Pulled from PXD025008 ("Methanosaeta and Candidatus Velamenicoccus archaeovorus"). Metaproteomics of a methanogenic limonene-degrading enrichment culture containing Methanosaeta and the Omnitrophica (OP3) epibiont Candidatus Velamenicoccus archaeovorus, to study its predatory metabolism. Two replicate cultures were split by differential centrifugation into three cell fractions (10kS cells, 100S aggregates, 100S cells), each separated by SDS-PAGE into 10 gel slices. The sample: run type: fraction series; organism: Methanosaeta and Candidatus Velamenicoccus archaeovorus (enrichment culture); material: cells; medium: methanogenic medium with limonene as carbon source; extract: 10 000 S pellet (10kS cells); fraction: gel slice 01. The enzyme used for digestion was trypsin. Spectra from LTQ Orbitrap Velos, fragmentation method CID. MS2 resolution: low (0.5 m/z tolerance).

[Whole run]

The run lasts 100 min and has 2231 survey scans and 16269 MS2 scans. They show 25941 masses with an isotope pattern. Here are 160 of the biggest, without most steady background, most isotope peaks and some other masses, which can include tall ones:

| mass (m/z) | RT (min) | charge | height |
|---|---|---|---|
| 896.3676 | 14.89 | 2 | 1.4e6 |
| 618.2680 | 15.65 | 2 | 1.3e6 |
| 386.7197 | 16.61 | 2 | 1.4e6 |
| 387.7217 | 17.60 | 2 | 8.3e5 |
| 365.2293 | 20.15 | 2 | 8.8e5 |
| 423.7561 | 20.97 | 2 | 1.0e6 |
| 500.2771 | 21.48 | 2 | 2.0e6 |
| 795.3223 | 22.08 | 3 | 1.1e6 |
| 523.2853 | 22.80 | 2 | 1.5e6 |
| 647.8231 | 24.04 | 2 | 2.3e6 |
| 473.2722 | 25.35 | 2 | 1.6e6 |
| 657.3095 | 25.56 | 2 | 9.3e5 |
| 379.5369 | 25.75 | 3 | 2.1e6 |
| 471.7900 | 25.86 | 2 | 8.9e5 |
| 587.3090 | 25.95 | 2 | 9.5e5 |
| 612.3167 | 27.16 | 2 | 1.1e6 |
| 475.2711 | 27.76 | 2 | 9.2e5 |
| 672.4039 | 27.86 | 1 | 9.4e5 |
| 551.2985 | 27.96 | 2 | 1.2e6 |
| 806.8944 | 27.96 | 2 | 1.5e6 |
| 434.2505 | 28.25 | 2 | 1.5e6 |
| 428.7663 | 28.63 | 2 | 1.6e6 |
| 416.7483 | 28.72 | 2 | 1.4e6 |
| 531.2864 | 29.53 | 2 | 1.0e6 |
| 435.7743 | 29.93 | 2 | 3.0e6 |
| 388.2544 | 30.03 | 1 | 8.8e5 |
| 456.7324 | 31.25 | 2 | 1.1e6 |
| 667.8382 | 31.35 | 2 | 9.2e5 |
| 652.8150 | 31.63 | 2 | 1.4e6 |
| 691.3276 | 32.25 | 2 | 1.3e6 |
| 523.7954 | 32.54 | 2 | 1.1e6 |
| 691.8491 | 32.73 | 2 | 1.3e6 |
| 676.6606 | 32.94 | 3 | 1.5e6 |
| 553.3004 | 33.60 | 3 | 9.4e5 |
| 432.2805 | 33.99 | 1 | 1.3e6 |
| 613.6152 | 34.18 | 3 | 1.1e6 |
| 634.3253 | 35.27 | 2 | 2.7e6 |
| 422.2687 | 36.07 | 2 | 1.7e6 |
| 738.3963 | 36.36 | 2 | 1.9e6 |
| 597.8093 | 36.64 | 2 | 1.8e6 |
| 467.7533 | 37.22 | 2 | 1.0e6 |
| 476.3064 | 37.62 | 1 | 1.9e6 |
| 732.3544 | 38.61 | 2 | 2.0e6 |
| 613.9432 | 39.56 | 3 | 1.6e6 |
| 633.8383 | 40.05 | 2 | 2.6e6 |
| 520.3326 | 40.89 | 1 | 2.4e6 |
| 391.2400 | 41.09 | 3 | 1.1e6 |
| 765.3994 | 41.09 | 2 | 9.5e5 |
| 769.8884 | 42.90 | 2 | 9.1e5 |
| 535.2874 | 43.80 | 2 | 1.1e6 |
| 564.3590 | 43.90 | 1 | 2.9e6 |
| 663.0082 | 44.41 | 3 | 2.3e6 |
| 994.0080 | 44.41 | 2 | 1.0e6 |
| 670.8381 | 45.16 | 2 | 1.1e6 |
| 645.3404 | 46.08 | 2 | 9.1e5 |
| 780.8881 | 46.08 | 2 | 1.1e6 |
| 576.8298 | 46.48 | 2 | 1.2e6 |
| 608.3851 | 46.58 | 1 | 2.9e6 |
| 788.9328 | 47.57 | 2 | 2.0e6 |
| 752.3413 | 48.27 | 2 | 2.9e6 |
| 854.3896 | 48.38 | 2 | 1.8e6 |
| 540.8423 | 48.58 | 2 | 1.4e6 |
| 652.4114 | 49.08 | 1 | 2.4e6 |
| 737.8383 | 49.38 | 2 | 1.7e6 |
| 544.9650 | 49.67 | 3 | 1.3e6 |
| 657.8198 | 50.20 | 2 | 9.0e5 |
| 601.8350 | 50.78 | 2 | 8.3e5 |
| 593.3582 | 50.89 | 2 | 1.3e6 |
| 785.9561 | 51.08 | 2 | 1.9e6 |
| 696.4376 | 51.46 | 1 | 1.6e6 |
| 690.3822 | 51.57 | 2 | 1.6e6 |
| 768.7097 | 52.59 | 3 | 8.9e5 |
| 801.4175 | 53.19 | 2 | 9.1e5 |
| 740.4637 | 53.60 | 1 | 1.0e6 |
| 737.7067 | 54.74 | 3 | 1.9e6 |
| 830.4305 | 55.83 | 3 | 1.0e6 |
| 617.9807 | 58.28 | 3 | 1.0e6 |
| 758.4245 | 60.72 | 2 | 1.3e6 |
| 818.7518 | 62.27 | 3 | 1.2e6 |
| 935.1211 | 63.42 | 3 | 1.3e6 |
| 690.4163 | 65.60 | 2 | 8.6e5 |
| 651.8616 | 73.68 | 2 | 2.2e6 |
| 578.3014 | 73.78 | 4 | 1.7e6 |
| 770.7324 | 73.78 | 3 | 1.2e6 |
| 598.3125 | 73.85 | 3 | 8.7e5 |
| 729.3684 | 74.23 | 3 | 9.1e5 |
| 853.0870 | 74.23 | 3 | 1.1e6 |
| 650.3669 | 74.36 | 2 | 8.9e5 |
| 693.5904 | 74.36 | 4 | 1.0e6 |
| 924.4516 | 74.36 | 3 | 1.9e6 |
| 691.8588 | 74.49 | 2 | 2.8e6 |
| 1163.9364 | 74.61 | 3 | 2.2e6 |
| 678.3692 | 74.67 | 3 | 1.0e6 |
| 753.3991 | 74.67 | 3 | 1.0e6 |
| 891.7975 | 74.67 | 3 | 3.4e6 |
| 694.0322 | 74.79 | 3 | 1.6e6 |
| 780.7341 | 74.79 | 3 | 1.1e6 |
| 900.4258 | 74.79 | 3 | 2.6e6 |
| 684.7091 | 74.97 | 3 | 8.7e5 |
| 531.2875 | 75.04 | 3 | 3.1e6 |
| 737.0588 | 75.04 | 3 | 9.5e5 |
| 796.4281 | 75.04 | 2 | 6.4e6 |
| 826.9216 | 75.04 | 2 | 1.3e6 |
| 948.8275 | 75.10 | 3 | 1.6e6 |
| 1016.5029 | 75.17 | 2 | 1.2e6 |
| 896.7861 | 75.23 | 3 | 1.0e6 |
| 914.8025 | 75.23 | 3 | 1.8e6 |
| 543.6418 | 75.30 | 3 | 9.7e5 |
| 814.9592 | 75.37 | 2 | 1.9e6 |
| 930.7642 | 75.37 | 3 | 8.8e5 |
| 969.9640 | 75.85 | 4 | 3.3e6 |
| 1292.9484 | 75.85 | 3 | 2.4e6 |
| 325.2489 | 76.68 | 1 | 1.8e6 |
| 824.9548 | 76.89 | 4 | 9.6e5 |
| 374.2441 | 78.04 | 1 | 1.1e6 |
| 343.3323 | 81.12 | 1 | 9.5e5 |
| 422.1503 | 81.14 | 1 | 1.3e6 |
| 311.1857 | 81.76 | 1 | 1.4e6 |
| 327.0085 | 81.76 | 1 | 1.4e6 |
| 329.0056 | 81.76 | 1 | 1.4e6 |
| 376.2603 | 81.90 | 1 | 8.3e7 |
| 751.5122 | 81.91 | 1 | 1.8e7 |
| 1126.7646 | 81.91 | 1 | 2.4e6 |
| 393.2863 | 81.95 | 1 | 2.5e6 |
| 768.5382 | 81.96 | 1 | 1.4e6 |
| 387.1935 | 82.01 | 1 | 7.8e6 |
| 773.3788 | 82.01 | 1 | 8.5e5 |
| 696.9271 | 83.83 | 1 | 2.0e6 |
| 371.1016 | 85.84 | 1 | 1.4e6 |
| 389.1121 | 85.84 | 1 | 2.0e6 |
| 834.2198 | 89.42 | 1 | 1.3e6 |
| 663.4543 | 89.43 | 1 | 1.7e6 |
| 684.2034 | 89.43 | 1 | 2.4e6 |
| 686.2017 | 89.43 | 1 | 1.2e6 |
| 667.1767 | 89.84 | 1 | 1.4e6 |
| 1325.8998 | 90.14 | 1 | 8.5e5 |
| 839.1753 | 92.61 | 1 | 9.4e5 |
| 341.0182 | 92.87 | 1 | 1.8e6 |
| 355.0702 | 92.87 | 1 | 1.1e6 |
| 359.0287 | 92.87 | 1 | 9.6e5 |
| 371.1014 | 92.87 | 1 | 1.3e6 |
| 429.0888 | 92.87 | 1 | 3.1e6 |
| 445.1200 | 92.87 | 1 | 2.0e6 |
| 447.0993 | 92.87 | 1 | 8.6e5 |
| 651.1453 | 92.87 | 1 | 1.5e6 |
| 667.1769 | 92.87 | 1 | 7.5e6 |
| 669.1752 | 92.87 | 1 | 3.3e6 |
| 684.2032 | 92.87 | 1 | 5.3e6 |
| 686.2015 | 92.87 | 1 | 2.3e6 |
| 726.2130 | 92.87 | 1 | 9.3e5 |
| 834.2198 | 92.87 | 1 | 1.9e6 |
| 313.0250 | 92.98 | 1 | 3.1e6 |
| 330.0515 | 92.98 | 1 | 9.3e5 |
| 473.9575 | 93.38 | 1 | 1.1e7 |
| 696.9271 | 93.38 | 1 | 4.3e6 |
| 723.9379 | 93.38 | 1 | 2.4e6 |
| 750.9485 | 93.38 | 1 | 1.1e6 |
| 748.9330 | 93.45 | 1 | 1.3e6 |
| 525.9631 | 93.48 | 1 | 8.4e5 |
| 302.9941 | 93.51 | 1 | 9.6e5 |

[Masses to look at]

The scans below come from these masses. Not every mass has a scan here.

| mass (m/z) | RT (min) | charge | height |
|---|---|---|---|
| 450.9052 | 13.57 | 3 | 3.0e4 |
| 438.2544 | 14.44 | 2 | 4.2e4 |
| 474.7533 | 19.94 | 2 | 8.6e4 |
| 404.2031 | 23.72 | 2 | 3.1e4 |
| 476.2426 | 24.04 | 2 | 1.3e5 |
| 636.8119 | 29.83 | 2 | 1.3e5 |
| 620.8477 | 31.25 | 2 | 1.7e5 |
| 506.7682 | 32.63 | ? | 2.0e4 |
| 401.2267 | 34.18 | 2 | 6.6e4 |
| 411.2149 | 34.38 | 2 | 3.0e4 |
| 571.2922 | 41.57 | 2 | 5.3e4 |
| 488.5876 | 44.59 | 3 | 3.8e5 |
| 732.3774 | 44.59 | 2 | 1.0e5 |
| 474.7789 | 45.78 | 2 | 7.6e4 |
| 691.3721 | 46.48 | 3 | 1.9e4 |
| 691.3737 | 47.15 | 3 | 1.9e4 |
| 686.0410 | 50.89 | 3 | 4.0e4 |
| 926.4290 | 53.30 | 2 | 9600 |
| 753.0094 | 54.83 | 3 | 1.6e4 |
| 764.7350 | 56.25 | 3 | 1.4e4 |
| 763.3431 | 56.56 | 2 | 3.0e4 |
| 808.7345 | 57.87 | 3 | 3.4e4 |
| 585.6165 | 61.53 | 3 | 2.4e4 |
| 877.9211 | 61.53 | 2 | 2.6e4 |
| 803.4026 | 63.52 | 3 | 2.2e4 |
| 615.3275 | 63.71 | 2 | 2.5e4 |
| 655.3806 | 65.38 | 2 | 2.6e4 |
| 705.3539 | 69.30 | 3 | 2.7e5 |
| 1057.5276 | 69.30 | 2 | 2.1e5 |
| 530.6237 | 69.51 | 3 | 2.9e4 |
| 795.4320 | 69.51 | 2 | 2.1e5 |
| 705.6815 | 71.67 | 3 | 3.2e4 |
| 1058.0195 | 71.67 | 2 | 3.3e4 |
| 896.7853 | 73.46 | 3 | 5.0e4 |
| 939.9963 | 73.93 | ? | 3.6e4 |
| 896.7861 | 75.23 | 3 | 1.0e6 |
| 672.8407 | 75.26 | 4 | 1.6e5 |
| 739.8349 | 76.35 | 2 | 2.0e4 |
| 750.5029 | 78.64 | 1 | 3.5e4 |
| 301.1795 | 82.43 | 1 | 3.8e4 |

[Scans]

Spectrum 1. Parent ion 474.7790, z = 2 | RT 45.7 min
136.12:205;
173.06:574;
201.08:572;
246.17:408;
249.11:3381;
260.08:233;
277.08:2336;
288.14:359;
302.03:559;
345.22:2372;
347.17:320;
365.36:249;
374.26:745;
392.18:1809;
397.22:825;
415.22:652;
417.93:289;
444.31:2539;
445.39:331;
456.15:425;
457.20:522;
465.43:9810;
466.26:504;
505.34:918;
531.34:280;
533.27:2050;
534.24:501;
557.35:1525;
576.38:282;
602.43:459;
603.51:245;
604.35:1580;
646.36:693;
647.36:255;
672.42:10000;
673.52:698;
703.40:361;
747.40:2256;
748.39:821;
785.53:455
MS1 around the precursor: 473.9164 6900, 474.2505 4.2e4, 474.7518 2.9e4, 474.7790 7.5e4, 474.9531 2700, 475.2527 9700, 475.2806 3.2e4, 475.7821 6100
Leading candidate: YLDLVVAR 0.99
Identified fragments:
* 246.17 = y2
* 249.11 = a2
* 277.08 = b2
* 345.22 = y3
* 374.26 = b3-H2O
* 392.18 = b3
* 444.31 = y4
* 445.39 = y4 13C
* 465.43 = parent-H2O++
* 505.34 = b4
* 557.35 = y5
* 576.38 = a5
* 604.35 = b5
* 672.42 = y6
* 673.52 = y6 13C
* 703.40 = b6
* 785.53 = y7

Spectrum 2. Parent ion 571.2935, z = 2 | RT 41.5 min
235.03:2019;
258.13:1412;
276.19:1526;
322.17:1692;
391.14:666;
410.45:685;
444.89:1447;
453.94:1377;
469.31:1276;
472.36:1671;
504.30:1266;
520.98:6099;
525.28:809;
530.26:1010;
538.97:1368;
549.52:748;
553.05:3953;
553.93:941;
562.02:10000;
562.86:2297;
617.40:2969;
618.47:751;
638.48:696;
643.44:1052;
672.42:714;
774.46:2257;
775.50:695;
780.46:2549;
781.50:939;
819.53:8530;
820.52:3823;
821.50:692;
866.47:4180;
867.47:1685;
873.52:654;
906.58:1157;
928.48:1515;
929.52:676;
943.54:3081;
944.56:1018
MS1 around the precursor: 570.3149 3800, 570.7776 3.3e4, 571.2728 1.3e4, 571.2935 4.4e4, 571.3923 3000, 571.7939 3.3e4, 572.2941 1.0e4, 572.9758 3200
Leading candidate: TPYYLIDEK 0.99
Identified fragments:
* 258.13 = y2-H2O
* 276.19 = y2
* 391.14 = y3
* 472.36 = y7++
* 504.30 = y4
* 520.98 = y8++
* 525.28 = b4
* 562.02 = parent-H2O++
* 617.40 = y5
* 618.47 = y5 13C
* 638.48 = b5
* 780.46 = y6
* 781.50 = y6 13C
* 866.47 = b7
* 867.47 = b7 13C
* 943.54 = y7
* 944.56 = y7 13C

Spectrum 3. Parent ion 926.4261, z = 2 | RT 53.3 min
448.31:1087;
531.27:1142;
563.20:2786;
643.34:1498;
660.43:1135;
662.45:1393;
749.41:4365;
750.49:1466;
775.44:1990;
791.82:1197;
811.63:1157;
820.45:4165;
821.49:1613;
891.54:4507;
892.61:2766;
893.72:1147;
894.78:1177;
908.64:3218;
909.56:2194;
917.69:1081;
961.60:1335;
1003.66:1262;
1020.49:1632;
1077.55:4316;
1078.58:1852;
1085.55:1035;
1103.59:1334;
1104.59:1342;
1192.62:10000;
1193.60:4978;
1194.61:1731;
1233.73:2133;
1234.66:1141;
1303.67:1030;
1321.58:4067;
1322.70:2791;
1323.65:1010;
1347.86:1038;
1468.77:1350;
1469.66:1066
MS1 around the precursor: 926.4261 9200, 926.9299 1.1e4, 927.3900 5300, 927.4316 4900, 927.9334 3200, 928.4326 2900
Leading candidate: LGVNFEN[+0.9840]GEAASVDMAAR 0.99
Identified fragments:
* 448.31 = y4
* 531.27 = b5
* 563.20 = y5
* 643.34 = b6-NH3
* 660.43 = b6
* 662.45 = y6
* 749.41 = y7
* 750.49 = y7 13C
* 775.44 = b7
* 791.82 = y15++
* 820.45 = y8
* 821.49 = y8 13C
* 891.54 = y9
* 892.61 = y9 13C
* 917.69 = parent-H2O++
* 961.60 = b9
* 1020.49 = y10
* 1077.55 = y11
* 1078.58 = y11 13C
* 1085.55 = b11-H2O
* 1103.59 = b11
* 1192.62 = y12
* 1193.60 = y12 13C
* 1303.67 = y13-H2O
* 1321.58 = y13
* 1322.70 = y13 13C
* 1468.77 = y14
* 1469.66 = y14 13C

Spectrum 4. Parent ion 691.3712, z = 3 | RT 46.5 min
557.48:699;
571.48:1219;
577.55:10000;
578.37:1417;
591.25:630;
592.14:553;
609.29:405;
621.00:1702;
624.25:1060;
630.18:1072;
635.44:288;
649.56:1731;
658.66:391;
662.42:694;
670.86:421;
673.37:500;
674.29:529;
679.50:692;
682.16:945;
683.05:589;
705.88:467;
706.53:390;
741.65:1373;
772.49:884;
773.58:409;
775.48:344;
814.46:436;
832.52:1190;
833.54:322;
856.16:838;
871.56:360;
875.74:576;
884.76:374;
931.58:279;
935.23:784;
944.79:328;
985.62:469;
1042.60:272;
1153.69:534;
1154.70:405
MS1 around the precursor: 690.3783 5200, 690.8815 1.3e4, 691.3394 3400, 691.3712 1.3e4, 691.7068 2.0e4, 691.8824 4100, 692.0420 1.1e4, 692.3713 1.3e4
Leading candidate: AIPLAM[+15.9949]EGKDVVGIAQTGTGK 0.99
Identified fragments:
* 571.48 = b11++
* 591.25 = y6
* 621.00 = b12++
* 624.25 = y19-H2O+++
* 630.18 = y19+++
* 649.56 = b13++
* 662.42 = y7
* 741.65 = b15++
* 775.48 = y8
* 814.46 = y9-H2O
* 832.52 = y9
* 833.54 = y9 13C
* 856.16 = b17++
* 884.76 = b18++
* 931.58 = y10
* 935.23 = b19++
* 944.79 = y19++
* 1042.60 = b10

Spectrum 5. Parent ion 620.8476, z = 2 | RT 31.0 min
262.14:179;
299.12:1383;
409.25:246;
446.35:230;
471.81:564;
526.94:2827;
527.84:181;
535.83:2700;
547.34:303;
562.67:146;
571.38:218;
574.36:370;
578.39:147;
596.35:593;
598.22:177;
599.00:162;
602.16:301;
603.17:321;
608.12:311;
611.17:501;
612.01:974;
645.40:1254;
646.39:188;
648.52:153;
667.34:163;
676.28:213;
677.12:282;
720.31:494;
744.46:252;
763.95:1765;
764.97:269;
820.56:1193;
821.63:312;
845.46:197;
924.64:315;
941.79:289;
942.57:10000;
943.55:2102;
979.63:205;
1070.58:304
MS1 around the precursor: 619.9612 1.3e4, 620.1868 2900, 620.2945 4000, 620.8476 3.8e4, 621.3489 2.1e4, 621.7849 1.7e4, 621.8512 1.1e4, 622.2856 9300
Leading candidate: VAQPTVAQALDK 0.99
Identified fragments:
* 262.14 = y2
* 299.12 = b3
* 446.35 = y4
* 471.81 = y9++
* 526.94 = y10-H2O++
* 535.83 = y10++
* 571.38 = y11++
* 574.36 = y5
* 578.39 = b6-H2O
* 596.35 = b6
* 612.01 = parent-H2O++
* 645.40 = y6
* 646.39 = y6 13C
* 667.34 = b7
* 744.46 = y7
* 924.64 = y9-H2O
* 942.57 = y9
* 943.55 = y9 13C
* 979.63 = b10
* 1070.58 = y10

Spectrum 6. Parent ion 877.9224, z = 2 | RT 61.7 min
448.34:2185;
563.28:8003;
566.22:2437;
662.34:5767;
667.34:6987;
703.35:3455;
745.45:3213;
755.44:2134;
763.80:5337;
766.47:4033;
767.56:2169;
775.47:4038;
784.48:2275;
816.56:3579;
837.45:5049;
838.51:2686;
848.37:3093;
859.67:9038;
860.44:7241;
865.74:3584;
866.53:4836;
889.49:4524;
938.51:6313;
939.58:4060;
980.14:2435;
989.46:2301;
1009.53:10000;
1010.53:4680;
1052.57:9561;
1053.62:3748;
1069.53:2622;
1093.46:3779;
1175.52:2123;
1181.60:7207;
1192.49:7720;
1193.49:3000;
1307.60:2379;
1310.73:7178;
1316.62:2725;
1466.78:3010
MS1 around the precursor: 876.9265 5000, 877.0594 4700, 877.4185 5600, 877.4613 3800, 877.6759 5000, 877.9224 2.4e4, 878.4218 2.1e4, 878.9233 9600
Leading candidate: DISEEEYNLVDSTIK 0.99
Identified fragments:
* 448.34 = y4
* 563.28 = y5
* 662.34 = y6
* 703.35 = b6
* 763.80 = y13++
* 775.47 = y7
* 848.37 = b7-H2O
* 889.49 = y8
* 1052.57 = y9
* 1053.62 = y9 13C
* 1093.46 = b9
* 1175.52 = b10-NH3
* 1181.60 = y10
* 1192.49 = b10
* 1193.49 = b10 13C
* 1307.60 = b11
* 1310.73 = y11

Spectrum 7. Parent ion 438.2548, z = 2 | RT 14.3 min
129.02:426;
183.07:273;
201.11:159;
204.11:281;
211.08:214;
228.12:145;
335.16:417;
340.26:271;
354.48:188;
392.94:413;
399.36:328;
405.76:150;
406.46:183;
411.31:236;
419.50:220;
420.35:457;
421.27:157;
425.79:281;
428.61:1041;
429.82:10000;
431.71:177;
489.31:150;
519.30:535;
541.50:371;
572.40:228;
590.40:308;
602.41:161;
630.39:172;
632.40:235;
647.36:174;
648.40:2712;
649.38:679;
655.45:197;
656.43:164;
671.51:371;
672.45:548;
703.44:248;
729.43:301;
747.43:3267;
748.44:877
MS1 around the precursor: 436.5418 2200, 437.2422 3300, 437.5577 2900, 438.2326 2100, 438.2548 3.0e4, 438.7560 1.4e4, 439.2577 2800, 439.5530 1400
Leading candidate: KVEAIMGK 0.99
Identified fragments:
* 204.11 = y2
* 211.08 = b2-NH3
* 335.16 = y3
* 340.26 = b3-NH3
* 411.31 = b4-NH3
* 519.30 = y5
* 541.50 = b5
* 648.40 = y6
* 649.38 = y6 13C
* 672.45 = b6
* 747.43 = y7
* 748.44 = y7 13C

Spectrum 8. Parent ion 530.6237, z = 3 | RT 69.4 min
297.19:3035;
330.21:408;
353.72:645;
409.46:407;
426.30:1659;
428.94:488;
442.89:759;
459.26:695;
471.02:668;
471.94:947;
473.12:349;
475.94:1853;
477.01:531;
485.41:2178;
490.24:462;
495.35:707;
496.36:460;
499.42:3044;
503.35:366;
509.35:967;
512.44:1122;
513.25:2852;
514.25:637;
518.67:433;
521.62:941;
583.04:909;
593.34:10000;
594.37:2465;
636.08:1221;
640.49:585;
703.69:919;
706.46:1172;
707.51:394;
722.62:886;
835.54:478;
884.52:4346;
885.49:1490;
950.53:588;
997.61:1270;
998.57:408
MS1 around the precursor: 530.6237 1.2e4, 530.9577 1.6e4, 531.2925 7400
Leading candidate: LAAGLTLDEIPYWK 0.99
Identified fragments:
* 297.19 = y4++
* 353.72 = y5++
* 426.30 = b5
* 442.89 = b9++
* 475.94 = y7++
* 499.42 = b10++
* 509.35 = b6-H2O
* 583.04 = y9++
* 593.34 = y4
* 594.37 = y4 13C
* 640.49 = b7
* 703.69 = y12++
* 706.46 = y5
* 707.51 = y5 13C
* 722.62 = b13++
* 835.54 = y6
* 884.52 = b9
* 885.49 = b9 13C
* 950.53 = y7
* 997.61 = b10
* 998.57 = b10 13C

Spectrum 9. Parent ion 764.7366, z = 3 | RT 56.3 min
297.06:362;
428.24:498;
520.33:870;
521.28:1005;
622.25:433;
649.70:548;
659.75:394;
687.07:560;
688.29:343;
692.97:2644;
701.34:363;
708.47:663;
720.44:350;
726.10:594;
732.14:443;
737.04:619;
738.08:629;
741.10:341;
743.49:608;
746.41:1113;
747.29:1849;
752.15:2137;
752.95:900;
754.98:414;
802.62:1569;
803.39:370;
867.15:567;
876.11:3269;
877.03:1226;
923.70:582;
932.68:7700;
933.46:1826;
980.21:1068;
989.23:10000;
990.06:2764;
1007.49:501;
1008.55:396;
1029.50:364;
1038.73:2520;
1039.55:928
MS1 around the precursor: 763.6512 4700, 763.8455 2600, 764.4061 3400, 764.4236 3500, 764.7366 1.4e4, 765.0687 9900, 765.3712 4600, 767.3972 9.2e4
Leading candidate: NTVIIM[+15.9949]TSNIGTELIGAEKDR with an M+1 precursor 0.90
Identified fragments:
* 297.06 = b3-H2O
* 428.24 = b4
* 692.97 = y19+++
* 708.47 = y13++
* 752.15 = y14++
* 802.62 = y15++
* 876.11 = y16++
* 932.68 = y17++
* 980.21 = y18-H2O++
* 989.23 = y18++
* 1038.73 = y19++

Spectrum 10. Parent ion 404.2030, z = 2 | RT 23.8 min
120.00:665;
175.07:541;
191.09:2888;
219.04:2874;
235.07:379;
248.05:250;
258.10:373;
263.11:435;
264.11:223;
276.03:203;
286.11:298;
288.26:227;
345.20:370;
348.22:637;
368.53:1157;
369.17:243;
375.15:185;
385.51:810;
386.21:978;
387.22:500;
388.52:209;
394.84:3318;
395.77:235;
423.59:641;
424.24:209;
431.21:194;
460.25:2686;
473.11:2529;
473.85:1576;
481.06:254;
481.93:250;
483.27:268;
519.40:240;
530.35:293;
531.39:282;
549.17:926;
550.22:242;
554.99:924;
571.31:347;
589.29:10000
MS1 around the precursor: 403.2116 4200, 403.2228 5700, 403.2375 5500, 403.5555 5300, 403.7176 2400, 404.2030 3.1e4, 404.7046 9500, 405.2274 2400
Leading candidate: AFEN[+0.9840]GIR 0.99
Identified fragments:
* 120.00 = immonium F
* 175.07 = y1
* 191.09 = a2
* 219.04 = b2
* 288.26 = y2
* 345.20 = y3
* 348.22 = b3
* 368.53 = y6++
* 394.84 = parent-H2O++
* 460.25 = y4
* 571.31 = y5-H2O
* 589.29 = y5

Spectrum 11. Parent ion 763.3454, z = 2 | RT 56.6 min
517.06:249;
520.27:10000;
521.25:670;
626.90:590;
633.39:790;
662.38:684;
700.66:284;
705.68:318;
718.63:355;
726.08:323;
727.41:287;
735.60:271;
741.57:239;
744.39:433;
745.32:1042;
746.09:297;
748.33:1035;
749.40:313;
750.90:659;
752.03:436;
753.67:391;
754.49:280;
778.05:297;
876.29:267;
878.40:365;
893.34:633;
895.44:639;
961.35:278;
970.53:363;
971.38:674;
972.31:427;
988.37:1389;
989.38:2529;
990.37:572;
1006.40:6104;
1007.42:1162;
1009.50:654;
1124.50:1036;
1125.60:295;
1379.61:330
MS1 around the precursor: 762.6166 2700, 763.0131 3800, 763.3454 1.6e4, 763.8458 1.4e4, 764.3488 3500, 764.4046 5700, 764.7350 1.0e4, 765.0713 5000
Leading candidate: DSAQDNFDIPFEK 0.99
Identified fragments:
* 517.06 = b5
* 520.27 = y4
* 521.25 = y4 13C
* 626.90 = y10++
* 633.39 = y5
* 662.38 = y11++
* 748.33 = y6
* 749.40 = y6 13C
* 876.29 = b8-NH3
* 878.40 = y7-NH3
* 893.34 = b8
* 895.44 = y7
* 988.37 = b9-H2O
* 989.38 = b9-NH3
* 990.37 = b9-NH3 13C
* 1006.40 = b9
* 1007.42 = b9 13C
* 1009.50 = y8
* 1124.50 = y9
* 1125.60 = y9 13C
* 1379.61 = b12

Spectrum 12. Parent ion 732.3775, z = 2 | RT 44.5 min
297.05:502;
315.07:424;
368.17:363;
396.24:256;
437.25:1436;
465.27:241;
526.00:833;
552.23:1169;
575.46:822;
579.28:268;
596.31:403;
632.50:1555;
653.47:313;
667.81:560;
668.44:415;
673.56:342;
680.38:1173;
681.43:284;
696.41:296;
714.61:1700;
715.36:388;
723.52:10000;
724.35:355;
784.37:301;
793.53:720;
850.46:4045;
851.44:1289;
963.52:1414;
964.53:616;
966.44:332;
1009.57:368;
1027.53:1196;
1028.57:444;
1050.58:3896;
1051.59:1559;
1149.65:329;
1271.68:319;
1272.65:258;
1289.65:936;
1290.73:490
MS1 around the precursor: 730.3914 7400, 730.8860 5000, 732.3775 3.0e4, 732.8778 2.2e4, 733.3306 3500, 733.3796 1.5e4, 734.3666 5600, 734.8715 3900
Leading candidate: EANVSLGLKDFDR 0.99
Identified fragments:
* 297.05 = b3-H2O
* 315.07 = b3
* 396.24 = b4-H2O
* 437.25 = y3
* 526.00 = y9++
* 552.23 = y4
* 575.46 = y10++
* 596.31 = b6-H2O
* 632.50 = y11++
* 653.47 = b7-H2O
* 667.81 = y12++
* 680.38 = y5
* 681.43 = y5 13C
* 723.52 = parent-H2O++
* 784.37 = b8
* 793.53 = y6
* 850.46 = y7
* 851.44 = y7 13C
* 963.52 = y8
* 964.53 = y8 13C
* 1009.57 = b10-H2O
* 1027.53 = b10
* 1028.57 = b10 13C
* 1050.58 = y9
* 1051.59 = y9 13C
* 1149.65 = y10
* 1271.68 = b12-H2O
* 1289.65 = b12
* 1290.73 = b12 13C

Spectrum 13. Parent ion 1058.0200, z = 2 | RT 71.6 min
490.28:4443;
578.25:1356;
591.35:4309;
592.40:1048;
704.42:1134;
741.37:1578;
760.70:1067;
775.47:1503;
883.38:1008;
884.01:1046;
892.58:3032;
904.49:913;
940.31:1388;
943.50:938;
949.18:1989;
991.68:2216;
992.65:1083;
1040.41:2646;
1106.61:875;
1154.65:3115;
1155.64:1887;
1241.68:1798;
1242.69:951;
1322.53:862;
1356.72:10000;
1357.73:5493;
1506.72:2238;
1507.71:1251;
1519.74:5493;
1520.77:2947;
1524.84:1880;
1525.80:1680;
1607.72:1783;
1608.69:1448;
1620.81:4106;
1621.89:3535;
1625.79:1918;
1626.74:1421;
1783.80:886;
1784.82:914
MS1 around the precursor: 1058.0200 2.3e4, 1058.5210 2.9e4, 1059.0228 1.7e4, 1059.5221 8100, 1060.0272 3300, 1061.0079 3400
Leading candidate: FALYTYN[+0.9840]SYSEAITPVFK 0.95
Identified fragments:
* 490.28 = y4
* 578.25 = b5-H2O
* 591.35 = y5
* 592.40 = y5 13C
* 704.42 = y6
* 741.37 = b6-H2O
* 760.70 = y13++
* 775.47 = y7
* 892.58 = y15++
* 904.49 = y8
* 943.50 = b8-H2O
* 949.18 = y16++
* 991.68 = y9
* 992.65 = y9 13C
* 1106.61 = b9-H2O
* 1154.65 = y10
* 1155.64 = y10 13C
* 1241.68 = y11
* 1242.69 = y11 13C
* 1322.53 = b11-H2O
* 1356.72 = y12
* 1357.73 = y12 13C
* 1506.72 = b13-H2O
* 1519.74 = y13
* 1520.77 = y13 13C
* 1524.84 = b13
* 1525.80 = b13 13C
* 1607.72 = b14-H2O
* 1608.69 = b14-H2O 13C
* 1620.81 = y14
* 1621.89 = y14 13C
* 1625.79 = b14
* 1626.74 = b14 13C
* 1783.80 = y15
* 1784.82 = y15 13C

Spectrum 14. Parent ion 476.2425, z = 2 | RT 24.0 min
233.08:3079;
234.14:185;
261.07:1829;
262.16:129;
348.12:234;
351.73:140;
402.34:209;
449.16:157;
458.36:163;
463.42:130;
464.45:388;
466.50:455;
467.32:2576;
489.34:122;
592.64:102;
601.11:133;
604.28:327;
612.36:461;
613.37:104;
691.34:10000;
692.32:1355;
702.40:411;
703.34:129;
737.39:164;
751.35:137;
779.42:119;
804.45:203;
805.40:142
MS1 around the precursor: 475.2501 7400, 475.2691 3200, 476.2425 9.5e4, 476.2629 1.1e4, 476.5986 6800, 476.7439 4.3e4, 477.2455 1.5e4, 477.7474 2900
Leading candidate: FISDDQVK 0.99
Identified fragments:
* 233.08 = a2
* 261.07 = b2
* 348.12 = b3
* 467.32 = parent-H2O++
* 604.28 = y5
* 691.34 = y6
* 692.32 = y6 13C
* 804.45 = y7

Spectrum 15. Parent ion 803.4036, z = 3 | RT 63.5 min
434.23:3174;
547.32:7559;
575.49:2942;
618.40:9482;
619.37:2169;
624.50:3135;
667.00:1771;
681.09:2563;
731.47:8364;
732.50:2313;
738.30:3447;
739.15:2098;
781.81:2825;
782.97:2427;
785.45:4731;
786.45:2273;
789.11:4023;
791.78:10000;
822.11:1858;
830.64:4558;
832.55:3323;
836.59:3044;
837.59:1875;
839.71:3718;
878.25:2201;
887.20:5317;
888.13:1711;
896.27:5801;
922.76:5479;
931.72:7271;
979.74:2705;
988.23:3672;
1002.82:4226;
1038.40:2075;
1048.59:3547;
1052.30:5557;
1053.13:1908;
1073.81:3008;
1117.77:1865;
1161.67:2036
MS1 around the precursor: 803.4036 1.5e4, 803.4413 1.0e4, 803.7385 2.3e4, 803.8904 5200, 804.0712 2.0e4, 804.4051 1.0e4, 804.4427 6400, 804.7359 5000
Leading candidate: YIHM[+15.9949]GLTSNDVLDTTLALQMR 0.99
Identified fragments:
* 434.23 = y3
* 547.32 = y4
* 618.40 = y5
* 619.37 = y5 13C
* 624.50 = b11++
* 681.09 = b12++
* 731.47 = y6
* 732.50 = y6 13C
* 738.30 = b13++
* 789.11 = y14++ or b14++
* 832.55 = y7
* 839.71 = y15++ or b15++
* 896.27 = y16++ or b16++
* 931.72 = b17++
* 988.23 = b18++
* 1048.59 = y9
* 1052.30 = b19++
* 1117.77 = b20++
* 1161.67 = y10

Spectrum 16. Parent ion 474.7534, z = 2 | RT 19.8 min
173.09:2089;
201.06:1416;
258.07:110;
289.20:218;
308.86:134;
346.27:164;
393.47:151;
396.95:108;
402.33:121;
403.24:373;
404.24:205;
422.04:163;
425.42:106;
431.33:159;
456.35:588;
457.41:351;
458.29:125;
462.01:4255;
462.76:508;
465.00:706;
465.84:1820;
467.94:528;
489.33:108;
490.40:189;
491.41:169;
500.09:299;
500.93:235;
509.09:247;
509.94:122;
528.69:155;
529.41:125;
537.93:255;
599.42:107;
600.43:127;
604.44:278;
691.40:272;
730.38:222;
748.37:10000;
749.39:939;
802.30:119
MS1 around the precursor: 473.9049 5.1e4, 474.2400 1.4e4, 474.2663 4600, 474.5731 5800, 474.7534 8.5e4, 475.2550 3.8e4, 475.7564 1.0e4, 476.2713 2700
Leading candidate: SIGSDSIAAK 0.99
Identified fragments:
* 173.09 = a2
* 201.06 = b2
* 289.20 = y3
* 402.33 = y4
* 465.84 = parent-H2O++
* 604.44 = y6
* 691.40 = y7
* 730.38 = y8-H2O
* 748.37 = y8
* 749.39 = y8 13C

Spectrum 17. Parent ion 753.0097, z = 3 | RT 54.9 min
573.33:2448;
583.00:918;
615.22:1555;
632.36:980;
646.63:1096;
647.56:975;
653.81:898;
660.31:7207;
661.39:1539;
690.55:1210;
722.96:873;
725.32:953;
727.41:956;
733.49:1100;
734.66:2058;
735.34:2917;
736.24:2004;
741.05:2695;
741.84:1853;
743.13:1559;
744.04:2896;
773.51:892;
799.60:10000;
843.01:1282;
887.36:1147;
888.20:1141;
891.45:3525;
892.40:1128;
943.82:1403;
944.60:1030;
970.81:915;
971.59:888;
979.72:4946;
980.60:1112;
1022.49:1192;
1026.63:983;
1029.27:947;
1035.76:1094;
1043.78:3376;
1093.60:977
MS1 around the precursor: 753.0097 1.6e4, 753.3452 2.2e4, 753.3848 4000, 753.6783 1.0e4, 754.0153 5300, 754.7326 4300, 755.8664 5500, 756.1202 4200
Leading candidate: no peptide assigned

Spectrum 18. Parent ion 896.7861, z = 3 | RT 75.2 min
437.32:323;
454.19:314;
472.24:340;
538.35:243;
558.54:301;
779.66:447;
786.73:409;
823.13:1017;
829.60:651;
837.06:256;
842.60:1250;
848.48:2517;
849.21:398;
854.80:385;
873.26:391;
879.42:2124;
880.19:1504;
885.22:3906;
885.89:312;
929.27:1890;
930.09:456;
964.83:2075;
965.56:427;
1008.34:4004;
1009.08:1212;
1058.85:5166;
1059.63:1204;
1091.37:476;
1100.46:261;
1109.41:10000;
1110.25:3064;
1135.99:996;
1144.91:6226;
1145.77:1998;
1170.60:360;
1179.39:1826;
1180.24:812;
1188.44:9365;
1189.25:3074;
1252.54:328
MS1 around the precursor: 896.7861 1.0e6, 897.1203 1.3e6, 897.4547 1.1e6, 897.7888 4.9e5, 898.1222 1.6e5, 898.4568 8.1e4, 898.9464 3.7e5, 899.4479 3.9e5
Leading candidate: GAGQSATTSAVISDIVDLGRDALEEGR 0.99
Identified fragments:
* 454.19 = b6-H2O
* 558.54 = y10++
* 779.66 = y14++
* 823.13 = y15++
* 848.48 = y25-H2O+++ or y25-NH3+++
* 879.42 = y16++
* 929.27 = y17++
* 964.83 = y18++
* 1008.34 = y19++ or b21++
* 1058.85 = y20++
* 1109.41 = y21++
* 1135.99 = y22-H2O++ or y22-NH3++
* 1144.91 = y22++
* 1179.39 = y23-H2O++
* 1188.44 = y23++

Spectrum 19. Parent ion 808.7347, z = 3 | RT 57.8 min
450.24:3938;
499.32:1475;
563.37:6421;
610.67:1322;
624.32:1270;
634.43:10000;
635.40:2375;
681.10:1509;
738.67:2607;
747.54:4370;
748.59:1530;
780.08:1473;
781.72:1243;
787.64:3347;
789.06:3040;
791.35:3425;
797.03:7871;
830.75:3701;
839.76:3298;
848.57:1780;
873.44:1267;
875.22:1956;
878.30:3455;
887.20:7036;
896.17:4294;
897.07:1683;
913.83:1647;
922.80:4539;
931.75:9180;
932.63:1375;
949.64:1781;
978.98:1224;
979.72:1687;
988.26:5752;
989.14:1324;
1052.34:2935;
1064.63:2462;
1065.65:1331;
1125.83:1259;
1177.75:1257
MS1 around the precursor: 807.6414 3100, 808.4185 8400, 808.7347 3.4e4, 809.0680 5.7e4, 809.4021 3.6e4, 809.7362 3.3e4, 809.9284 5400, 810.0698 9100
Compared with scan 15, this peptide measures about 15.99 Da heavier. Recurring here: that scan's b11++, b12++, b13++, b17++, b18++ and b19++. Moved by the same mass, divided by the ion's charge: that scan's b20++ to 1125.83, y3 to 450.24, y4 to 563.37, y5 to 634.43, y6 to 747.54.
Leading candidate: YIHM[+15.9949]GLTSNDVLDTTLALQM[+15.9949]R 0.99
Identified fragments:
* 450.24 = y3
* 563.37 = y4
* 624.32 = b11++
* 634.43 = y5
* 635.40 = y5 13C
* 681.10 = b12++
* 738.67 = b13++
* 747.54 = y6
* 748.59 = y6 13C
* 780.08 = b14-H2O++
* 789.06 = b14++
* 797.03 = y14++
* 839.76 = b15++
* 848.57 = y7
* 887.20 = b16-H2O++
* 896.17 = b16++
* 931.75 = b17++
* 949.64 = y8
* 988.26 = b18++
* 1052.34 = b19++
* 1064.63 = y9
* 1065.65 = y9 13C
* 1125.83 = b20++
* 1177.75 = y10

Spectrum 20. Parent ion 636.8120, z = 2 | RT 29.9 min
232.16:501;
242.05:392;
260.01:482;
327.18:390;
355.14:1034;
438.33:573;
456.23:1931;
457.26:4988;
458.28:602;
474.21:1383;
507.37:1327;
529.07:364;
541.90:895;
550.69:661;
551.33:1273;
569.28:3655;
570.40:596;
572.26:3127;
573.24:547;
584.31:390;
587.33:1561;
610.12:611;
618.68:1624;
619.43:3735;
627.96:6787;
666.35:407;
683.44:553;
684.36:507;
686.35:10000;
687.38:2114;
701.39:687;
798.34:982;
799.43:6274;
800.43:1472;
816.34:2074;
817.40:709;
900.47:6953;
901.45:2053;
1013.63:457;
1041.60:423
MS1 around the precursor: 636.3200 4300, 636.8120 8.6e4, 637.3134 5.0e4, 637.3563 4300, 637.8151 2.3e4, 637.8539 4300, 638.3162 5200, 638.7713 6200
Leading candidate: N[+0.9840]GSLTINDPQGR 0.98
Identified fragments:
* 242.05 = b3-H2O
* 260.01 = b3
* 355.14 = b4-H2O
* 456.23 = b5-H2O
* 457.26 = y4
* 458.28 = y4 13C
* 474.21 = b5
* 507.37 = y9++
* 541.90 = y10-H2O++
* 569.28 = b6-H2O
* 570.40 = b6-H2O 13C
* 572.26 = y5
* 573.24 = y5 13C
* 587.33 = b6
* 627.96 = parent-H2O++
* 683.44 = b7-H2O
* 686.35 = y6
* 687.38 = y6 13C
* 701.39 = b7
* 798.34 = b8-H2O
* 799.43 = y7
* 800.43 = y7 13C
* 816.34 = b8
* 817.40 = b8 13C
* 900.47 = y8
* 901.45 = y8 13C
* 1013.63 = y9
* 1041.60 = b10

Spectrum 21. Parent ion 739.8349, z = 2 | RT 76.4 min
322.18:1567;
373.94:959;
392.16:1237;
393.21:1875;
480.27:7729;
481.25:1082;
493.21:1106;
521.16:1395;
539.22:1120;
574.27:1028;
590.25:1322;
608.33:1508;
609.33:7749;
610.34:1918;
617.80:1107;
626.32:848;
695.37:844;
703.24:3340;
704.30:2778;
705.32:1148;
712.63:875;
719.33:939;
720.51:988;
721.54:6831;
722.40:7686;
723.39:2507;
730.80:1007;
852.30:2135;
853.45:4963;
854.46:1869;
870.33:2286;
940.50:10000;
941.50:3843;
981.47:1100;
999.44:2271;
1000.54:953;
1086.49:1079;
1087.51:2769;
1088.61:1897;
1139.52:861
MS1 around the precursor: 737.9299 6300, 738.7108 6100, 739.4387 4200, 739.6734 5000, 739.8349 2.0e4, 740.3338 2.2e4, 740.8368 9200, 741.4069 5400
Leading candidate: EDFFSLMESAFR 0.98
Identified fragments:
* 322.18 = y2
* 392.16 = b3
* 393.21 = y3
* 480.27 = y4
* 481.25 = y4 13C
* 521.16 = b4-H2O
* 539.22 = b4
* 608.33 = b5-H2O
* 609.33 = y5
* 610.34 = y5 13C
* 617.80 = y10++
* 626.32 = b5
* 730.80 = parent-H2O++
* 852.30 = b7-H2O
* 853.45 = y7
* 854.46 = y7 13C
* 870.33 = b7
* 940.50 = y8
* 941.50 = y8 13C
* 981.47 = b8-H2O
* 999.44 = b8
* 1000.54 = b8 13C
* 1086.49 = b9
* 1087.51 = y9
* 1088.61 = y9 13C
* 1139.52 = b10-H2O

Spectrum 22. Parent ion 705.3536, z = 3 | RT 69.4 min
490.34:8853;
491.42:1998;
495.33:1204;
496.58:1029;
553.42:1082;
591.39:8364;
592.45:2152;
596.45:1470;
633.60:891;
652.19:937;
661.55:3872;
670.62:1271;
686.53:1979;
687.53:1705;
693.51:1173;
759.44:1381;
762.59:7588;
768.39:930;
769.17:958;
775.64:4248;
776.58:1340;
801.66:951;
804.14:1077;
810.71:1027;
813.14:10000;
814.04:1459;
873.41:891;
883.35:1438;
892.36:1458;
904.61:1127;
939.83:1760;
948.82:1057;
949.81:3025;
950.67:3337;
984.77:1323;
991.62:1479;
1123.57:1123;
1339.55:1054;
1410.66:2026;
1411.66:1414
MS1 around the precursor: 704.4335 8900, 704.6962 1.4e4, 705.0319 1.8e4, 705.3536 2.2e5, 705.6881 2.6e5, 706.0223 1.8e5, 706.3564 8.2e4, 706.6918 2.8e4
Compared with scan 13, the neutral mass is about 0.99 Da lighter. The peaks in common include scan 13's y4, y5, y7, y8, y9, y15++ and y16++.
Leading candidate: FALYTYNSYSEAITPVFK 0.99
Identified fragments:
* 490.34 = y4
* 491.42 = y4 13C
* 495.33 = b4
* 496.58 = y9++
* 553.42 = b9-H2O++
* 591.39 = y5
* 592.45 = y5 13C
* 596.45 = b5
* 661.55 = b11-H2O++
* 670.62 = b11++
* 686.53 = y6-H2O
* 759.44 = b6
* 762.59 = b13++
* 775.64 = y7
* 776.58 = y7 13C
* 801.66 = y14-H2O++
* 804.14 = b14-H2O++
* 810.71 = y14++
* 813.14 = b14++
* 873.41 = b7
* 892.36 = y15++
* 904.61 = y8
* 948.82 = y16++
* 984.77 = b17++
* 991.62 = y9
* 1123.57 = b9
* 1339.55 = b11
* 1410.66 = b12
* 1411.66 = b12 13C

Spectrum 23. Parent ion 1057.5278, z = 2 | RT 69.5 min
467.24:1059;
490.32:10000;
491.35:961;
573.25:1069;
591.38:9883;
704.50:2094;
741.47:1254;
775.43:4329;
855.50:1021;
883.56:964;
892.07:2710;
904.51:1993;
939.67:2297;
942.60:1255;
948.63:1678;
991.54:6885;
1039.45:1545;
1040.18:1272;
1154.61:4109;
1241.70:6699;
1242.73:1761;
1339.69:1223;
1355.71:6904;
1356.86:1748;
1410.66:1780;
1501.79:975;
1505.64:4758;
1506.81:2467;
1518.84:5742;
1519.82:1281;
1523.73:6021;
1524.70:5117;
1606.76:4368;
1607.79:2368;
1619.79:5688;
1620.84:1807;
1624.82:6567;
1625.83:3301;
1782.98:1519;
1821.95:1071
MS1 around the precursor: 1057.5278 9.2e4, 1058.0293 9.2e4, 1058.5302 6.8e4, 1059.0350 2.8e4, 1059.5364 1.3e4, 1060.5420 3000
The same neutral mass as scan 22, in a different charge state and at about the same time. The peaks in common include scan 22's b12, y4, y5, y7, y8, y9, y15++ and y16++.
Leading candidate: FALYTYNSYSEAITPVFK 0.99
Identified fragments:
* 467.24 = a4
* 490.32 = y4
* 491.35 = y4 13C
* 591.38 = y5
* 704.50 = y6
* 741.47 = b6-H2O
* 775.43 = y7
* 855.50 = b7-H2O
* 892.07 = y15++
* 904.51 = y8
* 939.67 = y16-H2O++
* 942.60 = b8-H2O
* 948.63 = y16++
* 991.54 = y9
* 1154.61 = y10
* 1241.70 = y11
* 1242.73 = y11 13C
* 1339.69 = b11
* 1355.71 = y12
* 1356.86 = y12 13C
* 1410.66 = b12
* 1501.79 = y13-NH3
* 1505.64 = b13-H2O
* 1506.81 = b13-H2O 13C
* 1518.84 = y13
* 1519.82 = y13 13C
* 1523.73 = b13
* 1524.70 = b13 13C
* 1606.76 = b14-H2O
* 1619.79 = y14
* 1620.84 = y14 13C
* 1624.82 = b14
* 1625.83 = b14 13C
* 1782.98 = y15

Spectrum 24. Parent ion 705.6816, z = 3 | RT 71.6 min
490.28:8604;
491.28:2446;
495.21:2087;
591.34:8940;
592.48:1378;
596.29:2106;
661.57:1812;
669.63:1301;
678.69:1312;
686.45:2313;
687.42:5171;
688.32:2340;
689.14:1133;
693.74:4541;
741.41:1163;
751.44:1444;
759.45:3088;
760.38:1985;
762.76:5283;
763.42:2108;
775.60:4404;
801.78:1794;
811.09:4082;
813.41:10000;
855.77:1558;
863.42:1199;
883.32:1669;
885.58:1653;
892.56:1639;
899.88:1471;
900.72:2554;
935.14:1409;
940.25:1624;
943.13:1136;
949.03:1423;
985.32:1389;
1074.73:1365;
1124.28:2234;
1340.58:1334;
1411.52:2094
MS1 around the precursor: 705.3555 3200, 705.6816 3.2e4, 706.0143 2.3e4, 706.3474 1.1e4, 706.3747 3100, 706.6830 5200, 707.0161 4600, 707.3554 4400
Same neutral mass as scan 13, in a different charge state and at about the same time. Recurring here: that scan's y4, y5, y7, y15++ and y16++.
Leading candidate: FALYTYN[+0.9840]SYSEAITPVFK 0.90
Identified fragments:
* 490.28 = y4
* 491.28 = y4 13C
* 495.21 = b4
* 591.34 = y5
* 592.48 = y5 13C
* 596.29 = b5
* 678.69 = y12++
* 686.45 = y6-H2O
* 687.42 = y6-NH3
* 688.32 = y6-NH3 13C
* 741.41 = b6-H2O
* 751.44 = y13-H2O++
* 759.45 = b6
* 762.76 = b13++
* 775.60 = y7
* 811.09 = y14++
* 813.41 = b14++
* 892.56 = y15++
* 949.03 = y16++
* 985.32 = b17++
* 1124.28 = b9
* 1340.58 = b11
* 1411.52 = b12

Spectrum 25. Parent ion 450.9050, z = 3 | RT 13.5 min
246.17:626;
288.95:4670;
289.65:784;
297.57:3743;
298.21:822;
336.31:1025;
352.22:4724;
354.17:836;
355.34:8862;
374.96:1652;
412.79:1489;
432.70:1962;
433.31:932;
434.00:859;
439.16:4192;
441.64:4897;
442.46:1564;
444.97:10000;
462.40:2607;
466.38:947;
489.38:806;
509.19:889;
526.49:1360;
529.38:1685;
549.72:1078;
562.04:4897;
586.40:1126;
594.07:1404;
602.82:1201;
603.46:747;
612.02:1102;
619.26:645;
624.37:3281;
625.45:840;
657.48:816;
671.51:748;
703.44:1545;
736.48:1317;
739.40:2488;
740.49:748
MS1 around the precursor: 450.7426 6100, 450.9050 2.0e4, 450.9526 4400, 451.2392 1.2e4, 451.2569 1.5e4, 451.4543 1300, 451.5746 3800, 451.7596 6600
Leading candidate: EVAKVDDQYRK 0.99
Identified fragments:
* 355.34 = y5++
* 412.79 = y6++
* 444.97 = parent-H2O+++
* 462.40 = y7++
* 466.38 = y3
* 526.49 = y8++
* 562.04 = y9++
* 739.40 = b7-H2O
* 740.49 = b7-H2O 13C

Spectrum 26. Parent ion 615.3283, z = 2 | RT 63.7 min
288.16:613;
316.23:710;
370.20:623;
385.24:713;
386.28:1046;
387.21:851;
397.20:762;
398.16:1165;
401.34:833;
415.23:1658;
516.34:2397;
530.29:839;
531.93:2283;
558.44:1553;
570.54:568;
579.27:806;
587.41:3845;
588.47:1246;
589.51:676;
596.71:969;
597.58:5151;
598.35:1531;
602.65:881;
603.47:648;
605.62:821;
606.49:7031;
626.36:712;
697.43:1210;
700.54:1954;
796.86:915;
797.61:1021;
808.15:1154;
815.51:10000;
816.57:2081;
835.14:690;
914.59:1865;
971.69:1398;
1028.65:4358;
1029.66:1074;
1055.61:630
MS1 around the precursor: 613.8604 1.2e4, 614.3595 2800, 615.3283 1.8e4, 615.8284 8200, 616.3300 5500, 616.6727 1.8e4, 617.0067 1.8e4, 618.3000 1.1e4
Leading candidate: NSGGVDLADLLR 0.99
Identified fragments:
* 316.23 = b4
* 397.20 = b5-H2O
* 398.16 = b5-NH3
* 401.34 = y3
* 415.23 = b5
* 516.34 = y4
* 530.29 = b6
* 558.44 = y11++
* 587.41 = y5
* 588.47 = y5 13C
* 606.49 = parent-H2O++
* 626.36 = b7-NH3
* 697.43 = b8-NH3
* 700.54 = y6
* 815.51 = y7
* 816.57 = y7 13C
* 914.59 = y8
* 971.69 = y9
* 1028.65 = y10
* 1029.66 = y10 13C
* 1055.61 = b11

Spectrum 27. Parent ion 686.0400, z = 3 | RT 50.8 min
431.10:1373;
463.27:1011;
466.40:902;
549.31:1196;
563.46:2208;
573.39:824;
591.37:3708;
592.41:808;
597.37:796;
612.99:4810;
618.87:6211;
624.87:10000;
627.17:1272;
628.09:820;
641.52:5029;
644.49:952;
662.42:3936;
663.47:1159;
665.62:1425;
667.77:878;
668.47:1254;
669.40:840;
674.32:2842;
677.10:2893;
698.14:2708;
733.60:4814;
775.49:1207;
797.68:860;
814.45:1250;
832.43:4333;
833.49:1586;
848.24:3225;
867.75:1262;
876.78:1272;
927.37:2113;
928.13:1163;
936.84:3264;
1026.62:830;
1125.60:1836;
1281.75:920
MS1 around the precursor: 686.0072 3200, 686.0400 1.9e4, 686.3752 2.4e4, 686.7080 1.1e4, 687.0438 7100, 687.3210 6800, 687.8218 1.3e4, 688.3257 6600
Compared with scan 4, this peptide measures about 15.99 Da lighter. Recurring here: that scan's y6, y7, y8 and y9. Shifted by that mass, divided by the ion's charge: that scan's b10 to 1026.62, b11++ to 563.46, b12++ to 612.99, b13++ to 641.52, b15++ to 733.60.
Leading candidate: AIPLAMEGKDVVGIAQTGTGK 0.99
Identified fragments:
* 463.27 = y5
* 466.40 = b5
* 563.46 = b11++
* 573.39 = y12++ or y6-H2O
* 591.37 = y6
* 592.41 = y6 13C
* 597.37 = b6
* 612.99 = b12++
* 624.87 = y19+++
* 641.52 = b13++
* 662.42 = y7
* 663.47 = y7 13C
* 698.14 = b14++
* 733.60 = b15++
* 775.49 = y8
* 797.68 = b16++
* 814.45 = y9-H2O
* 832.43 = y9
* 833.49 = y9 13C
* 848.24 = b17++
* 867.75 = b18-H2O++
* 876.78 = b18++
* 936.84 = y19++
* 1026.62 = b10
* 1125.60 = b11
* 1281.75 = b13

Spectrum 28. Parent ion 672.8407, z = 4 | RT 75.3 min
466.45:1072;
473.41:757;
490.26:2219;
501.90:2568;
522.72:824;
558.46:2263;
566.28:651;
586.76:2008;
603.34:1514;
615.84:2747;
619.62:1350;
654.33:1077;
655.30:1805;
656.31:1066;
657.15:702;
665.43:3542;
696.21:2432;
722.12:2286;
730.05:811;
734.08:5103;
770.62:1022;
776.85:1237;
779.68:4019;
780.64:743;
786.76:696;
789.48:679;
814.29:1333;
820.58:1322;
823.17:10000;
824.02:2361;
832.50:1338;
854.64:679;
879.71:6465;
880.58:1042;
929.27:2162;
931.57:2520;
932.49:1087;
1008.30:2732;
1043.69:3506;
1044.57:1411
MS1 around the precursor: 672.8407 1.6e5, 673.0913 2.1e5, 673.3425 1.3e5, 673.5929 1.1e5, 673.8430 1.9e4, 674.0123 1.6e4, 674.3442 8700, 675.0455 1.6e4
Same neutral mass as scan 18, in a different charge state and at about the same time. Recurring here: that scan's y10++, y14++, y15++, y16++ and y17++.
Leading candidate: GAGQSATTSAVISDIVDLGRDALEEGR 0.99
Identified fragments:
* 473.41 = y8++
* 490.26 = y4
* 501.90 = y9++
* 558.46 = y10++
* 566.28 = b13++
* 603.34 = y5
* 615.84 = y11++
* 665.43 = y12++
* 722.12 = y13++
* 730.05 = b16++
* 770.62 = y14-H2O++
* 779.68 = y14++
* 789.48 = y7
* 823.17 = y15++
* 832.50 = b10
* 879.71 = y16++
* 929.27 = y17++
* 931.57 = b11
* 932.49 = b11 13C
* 1008.30 = y19++ or b21++
* 1043.69 = b22++

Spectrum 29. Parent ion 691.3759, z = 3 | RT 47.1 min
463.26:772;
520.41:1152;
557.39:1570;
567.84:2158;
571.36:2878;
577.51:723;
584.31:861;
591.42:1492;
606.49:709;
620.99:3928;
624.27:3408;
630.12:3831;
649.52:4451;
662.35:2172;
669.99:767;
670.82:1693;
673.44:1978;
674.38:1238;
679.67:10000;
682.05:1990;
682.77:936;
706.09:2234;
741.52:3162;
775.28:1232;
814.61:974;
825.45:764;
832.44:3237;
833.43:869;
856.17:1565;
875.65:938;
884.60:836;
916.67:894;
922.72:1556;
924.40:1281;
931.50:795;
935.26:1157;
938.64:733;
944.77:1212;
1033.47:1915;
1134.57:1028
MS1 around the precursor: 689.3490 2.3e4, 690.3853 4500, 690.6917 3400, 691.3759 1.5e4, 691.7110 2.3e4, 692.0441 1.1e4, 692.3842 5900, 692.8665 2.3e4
Same precursor as scan 4. The peaks in common include scan 4's b19++, y6, y7, y8, y9, y10, y19++ and y19+++.
Leading candidate: AIPLAM[+15.9949]EGKDVVGIAQTGTGK 0.99
Identified fragments:
* 463.26 = y5
* 571.36 = b11++
* 591.42 = y6
* 620.99 = b12++
* 630.12 = y19+++
* 649.52 = b13++
* 662.35 = y7
* 706.09 = b14++
* 741.52 = b15++
* 775.28 = y8
* 832.44 = y9
* 833.43 = y9 13C
* 856.17 = b17++
* 875.65 = b18-H2O++
* 884.60 = b18++
* 931.50 = y10
* 935.26 = b19++
* 944.77 = y19++

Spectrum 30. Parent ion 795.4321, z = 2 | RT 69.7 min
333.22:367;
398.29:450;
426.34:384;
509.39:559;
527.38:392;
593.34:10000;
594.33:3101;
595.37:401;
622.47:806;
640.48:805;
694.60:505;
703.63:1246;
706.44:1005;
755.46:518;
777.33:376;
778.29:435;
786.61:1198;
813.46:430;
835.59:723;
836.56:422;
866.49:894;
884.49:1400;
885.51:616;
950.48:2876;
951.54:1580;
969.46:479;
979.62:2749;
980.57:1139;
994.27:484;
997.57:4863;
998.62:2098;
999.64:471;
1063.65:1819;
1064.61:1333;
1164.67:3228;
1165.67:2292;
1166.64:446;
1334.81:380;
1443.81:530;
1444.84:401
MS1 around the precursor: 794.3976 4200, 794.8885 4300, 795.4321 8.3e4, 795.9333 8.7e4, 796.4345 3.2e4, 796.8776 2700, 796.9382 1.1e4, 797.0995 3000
The same neutral mass as scan 8, at another charge and at about the same time. Recurring here: scan 8's b7, b9, b10, y4, y5, y6, y7 and y12++.
Leading candidate: LAAGLTLDEIPYWK 0.99
Identified fragments:
* 333.22 = y2
* 398.29 = a5
* 426.34 = b5
* 509.39 = b6-H2O
* 527.38 = b6
* 593.34 = y4
* 594.33 = y4 13C
* 622.47 = b7-H2O
* 640.48 = b7
* 694.60 = y12-H2O++
* 703.63 = y12++
* 706.44 = y5
* 755.46 = b8
* 786.61 = parent-H2O++
* 835.59 = y6
* 836.56 = y6 13C
* 866.49 = b9-H2O
* 884.49 = b9
* 885.51 = b9 13C
* 950.48 = y7
* 951.54 = y7 13C
* 979.62 = b10-H2O
* 980.57 = b10-H2O 13C
* 997.57 = b10
* 998.62 = b10 13C
* 1063.65 = y8
* 1064.61 = y8 13C
* 1164.67 = y9
* 1165.67 = y9 13C
* 1334.81 = y11
* 1443.81 = b13
* 1444.84 = b13 13C

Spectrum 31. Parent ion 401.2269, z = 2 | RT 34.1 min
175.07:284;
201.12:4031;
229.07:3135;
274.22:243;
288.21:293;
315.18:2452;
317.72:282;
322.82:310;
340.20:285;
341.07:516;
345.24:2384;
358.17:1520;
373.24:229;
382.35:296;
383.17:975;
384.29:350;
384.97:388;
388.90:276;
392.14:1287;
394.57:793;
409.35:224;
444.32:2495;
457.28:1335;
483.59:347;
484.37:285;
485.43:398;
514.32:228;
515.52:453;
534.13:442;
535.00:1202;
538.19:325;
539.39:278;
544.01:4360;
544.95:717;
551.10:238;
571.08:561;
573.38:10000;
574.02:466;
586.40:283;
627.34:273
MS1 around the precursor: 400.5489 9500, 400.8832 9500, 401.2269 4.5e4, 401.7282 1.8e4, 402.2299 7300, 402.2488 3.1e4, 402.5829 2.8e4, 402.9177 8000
Leading candidate: DIEVGIR 0.98
Identified fragments:
* 175.07 = y1
* 201.12 = a2
* 229.07 = b2
* 288.21 = y2
* 340.20 = b3-H2O
* 345.24 = y3
* 358.17 = b3
* 392.14 = parent-H2O++
* 444.32 = y4
* 457.28 = b4
* 514.32 = b5
* 573.38 = y5
* 627.34 = b6

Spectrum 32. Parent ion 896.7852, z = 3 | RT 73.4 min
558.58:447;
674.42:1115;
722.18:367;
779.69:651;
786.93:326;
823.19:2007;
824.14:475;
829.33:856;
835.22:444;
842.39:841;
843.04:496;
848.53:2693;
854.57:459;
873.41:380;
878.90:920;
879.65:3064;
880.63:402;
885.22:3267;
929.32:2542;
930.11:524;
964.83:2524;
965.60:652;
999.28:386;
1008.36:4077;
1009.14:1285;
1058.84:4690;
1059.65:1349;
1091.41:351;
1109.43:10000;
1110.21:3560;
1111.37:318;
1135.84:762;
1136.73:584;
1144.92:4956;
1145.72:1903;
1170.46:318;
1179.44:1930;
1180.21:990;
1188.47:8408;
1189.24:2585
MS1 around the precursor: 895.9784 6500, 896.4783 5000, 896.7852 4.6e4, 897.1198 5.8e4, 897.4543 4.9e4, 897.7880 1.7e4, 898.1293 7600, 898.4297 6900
Same neutral mass as scan 28, at another charge, but 2 min earlier. The peaks in common include scan 28's y10++, y13++, y14++, y15++, y16++ and y17++.
Leading candidate: GAGQSATTSAVISDIVDLGRDALEEGR 0.99
Identified fragments:
* 558.58 = y10++
* 674.42 = y6 or b8
* 722.18 = y13++
* 779.69 = y14++
* 823.19 = y15++
* 879.65 = y16++
* 929.32 = y17++
* 964.83 = y18++
* 1008.36 = y19++ or b21++
* 1058.84 = y20++
* 1109.43 = y21++
* 1144.92 = y22++
* 1188.47 = y23++

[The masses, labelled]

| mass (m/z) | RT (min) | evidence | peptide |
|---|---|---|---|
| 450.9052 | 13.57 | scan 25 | EVAKVDDQYRK |
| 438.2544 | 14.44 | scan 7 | KVEAIMGK |
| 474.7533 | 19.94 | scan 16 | SIGSDSIAAK |
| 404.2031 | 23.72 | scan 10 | AFEN[+0.9840]GIR |
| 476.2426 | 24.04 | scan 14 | FISDDQVK |
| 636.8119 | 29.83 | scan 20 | N[+0.9840]GSLTINDPQGR |
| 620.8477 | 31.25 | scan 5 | VAQPTVAQALDK |
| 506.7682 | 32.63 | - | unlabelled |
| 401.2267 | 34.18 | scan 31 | DIEVGIR |
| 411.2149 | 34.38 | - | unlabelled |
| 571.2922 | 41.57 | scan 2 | TPYYLIDEK |
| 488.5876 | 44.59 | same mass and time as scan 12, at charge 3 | EANVSLGLKDFDR |
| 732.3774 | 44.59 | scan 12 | EANVSLGLKDFDR |
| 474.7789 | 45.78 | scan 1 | YLDLVVAR |
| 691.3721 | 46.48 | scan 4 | AIPLAM[+15.9949]EGKDVVGIAQTGTGK |
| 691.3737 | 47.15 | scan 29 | AIPLAM[+15.9949]EGKDVVGIAQTGTGK |
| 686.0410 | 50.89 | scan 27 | AIPLAMEGKDVVGIAQTGTGK |
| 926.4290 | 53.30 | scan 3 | LGVNFEN[+0.9840]GEAASVDMAAR |
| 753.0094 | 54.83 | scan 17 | unlabelled |
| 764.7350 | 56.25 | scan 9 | NTVIIM[+15.9949]TSNIGTELIGAEKDR with an M+1 precursor |
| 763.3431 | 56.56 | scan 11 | DSAQDNFDIPFEK |
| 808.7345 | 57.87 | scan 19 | YIHM[+15.9949]GLTSNDVLDTTLALQM[+15.9949]R |
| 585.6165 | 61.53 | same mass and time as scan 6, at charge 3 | DISEEEYNLVDSTIK |
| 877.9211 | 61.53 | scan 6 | DISEEEYNLVDSTIK |
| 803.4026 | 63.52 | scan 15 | YIHM[+15.9949]GLTSNDVLDTTLALQMR |
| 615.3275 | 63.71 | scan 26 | NSGGVDLADLLR |
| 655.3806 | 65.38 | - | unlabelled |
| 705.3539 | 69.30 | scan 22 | FALYTYNSYSEAITPVFK |
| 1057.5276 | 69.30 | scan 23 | FALYTYNSYSEAITPVFK |
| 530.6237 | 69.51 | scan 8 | LAAGLTLDEIPYWK |
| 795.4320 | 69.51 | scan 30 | LAAGLTLDEIPYWK |
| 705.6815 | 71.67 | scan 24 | FALYTYN[+0.9840]SYSEAITPVFK |
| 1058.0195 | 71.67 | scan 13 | FALYTYN[+0.9840]SYSEAITPVFK |
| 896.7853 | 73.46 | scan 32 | GAGQSATTSAVISDIVDLGRDALEEGR |
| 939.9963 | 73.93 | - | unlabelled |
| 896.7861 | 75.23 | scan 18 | GAGQSATTSAVISDIVDLGRDALEEGR |
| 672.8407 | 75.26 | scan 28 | GAGQSATTSAVISDIVDLGRDALEEGR |
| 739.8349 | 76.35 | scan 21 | EDFFSLMESAFR |
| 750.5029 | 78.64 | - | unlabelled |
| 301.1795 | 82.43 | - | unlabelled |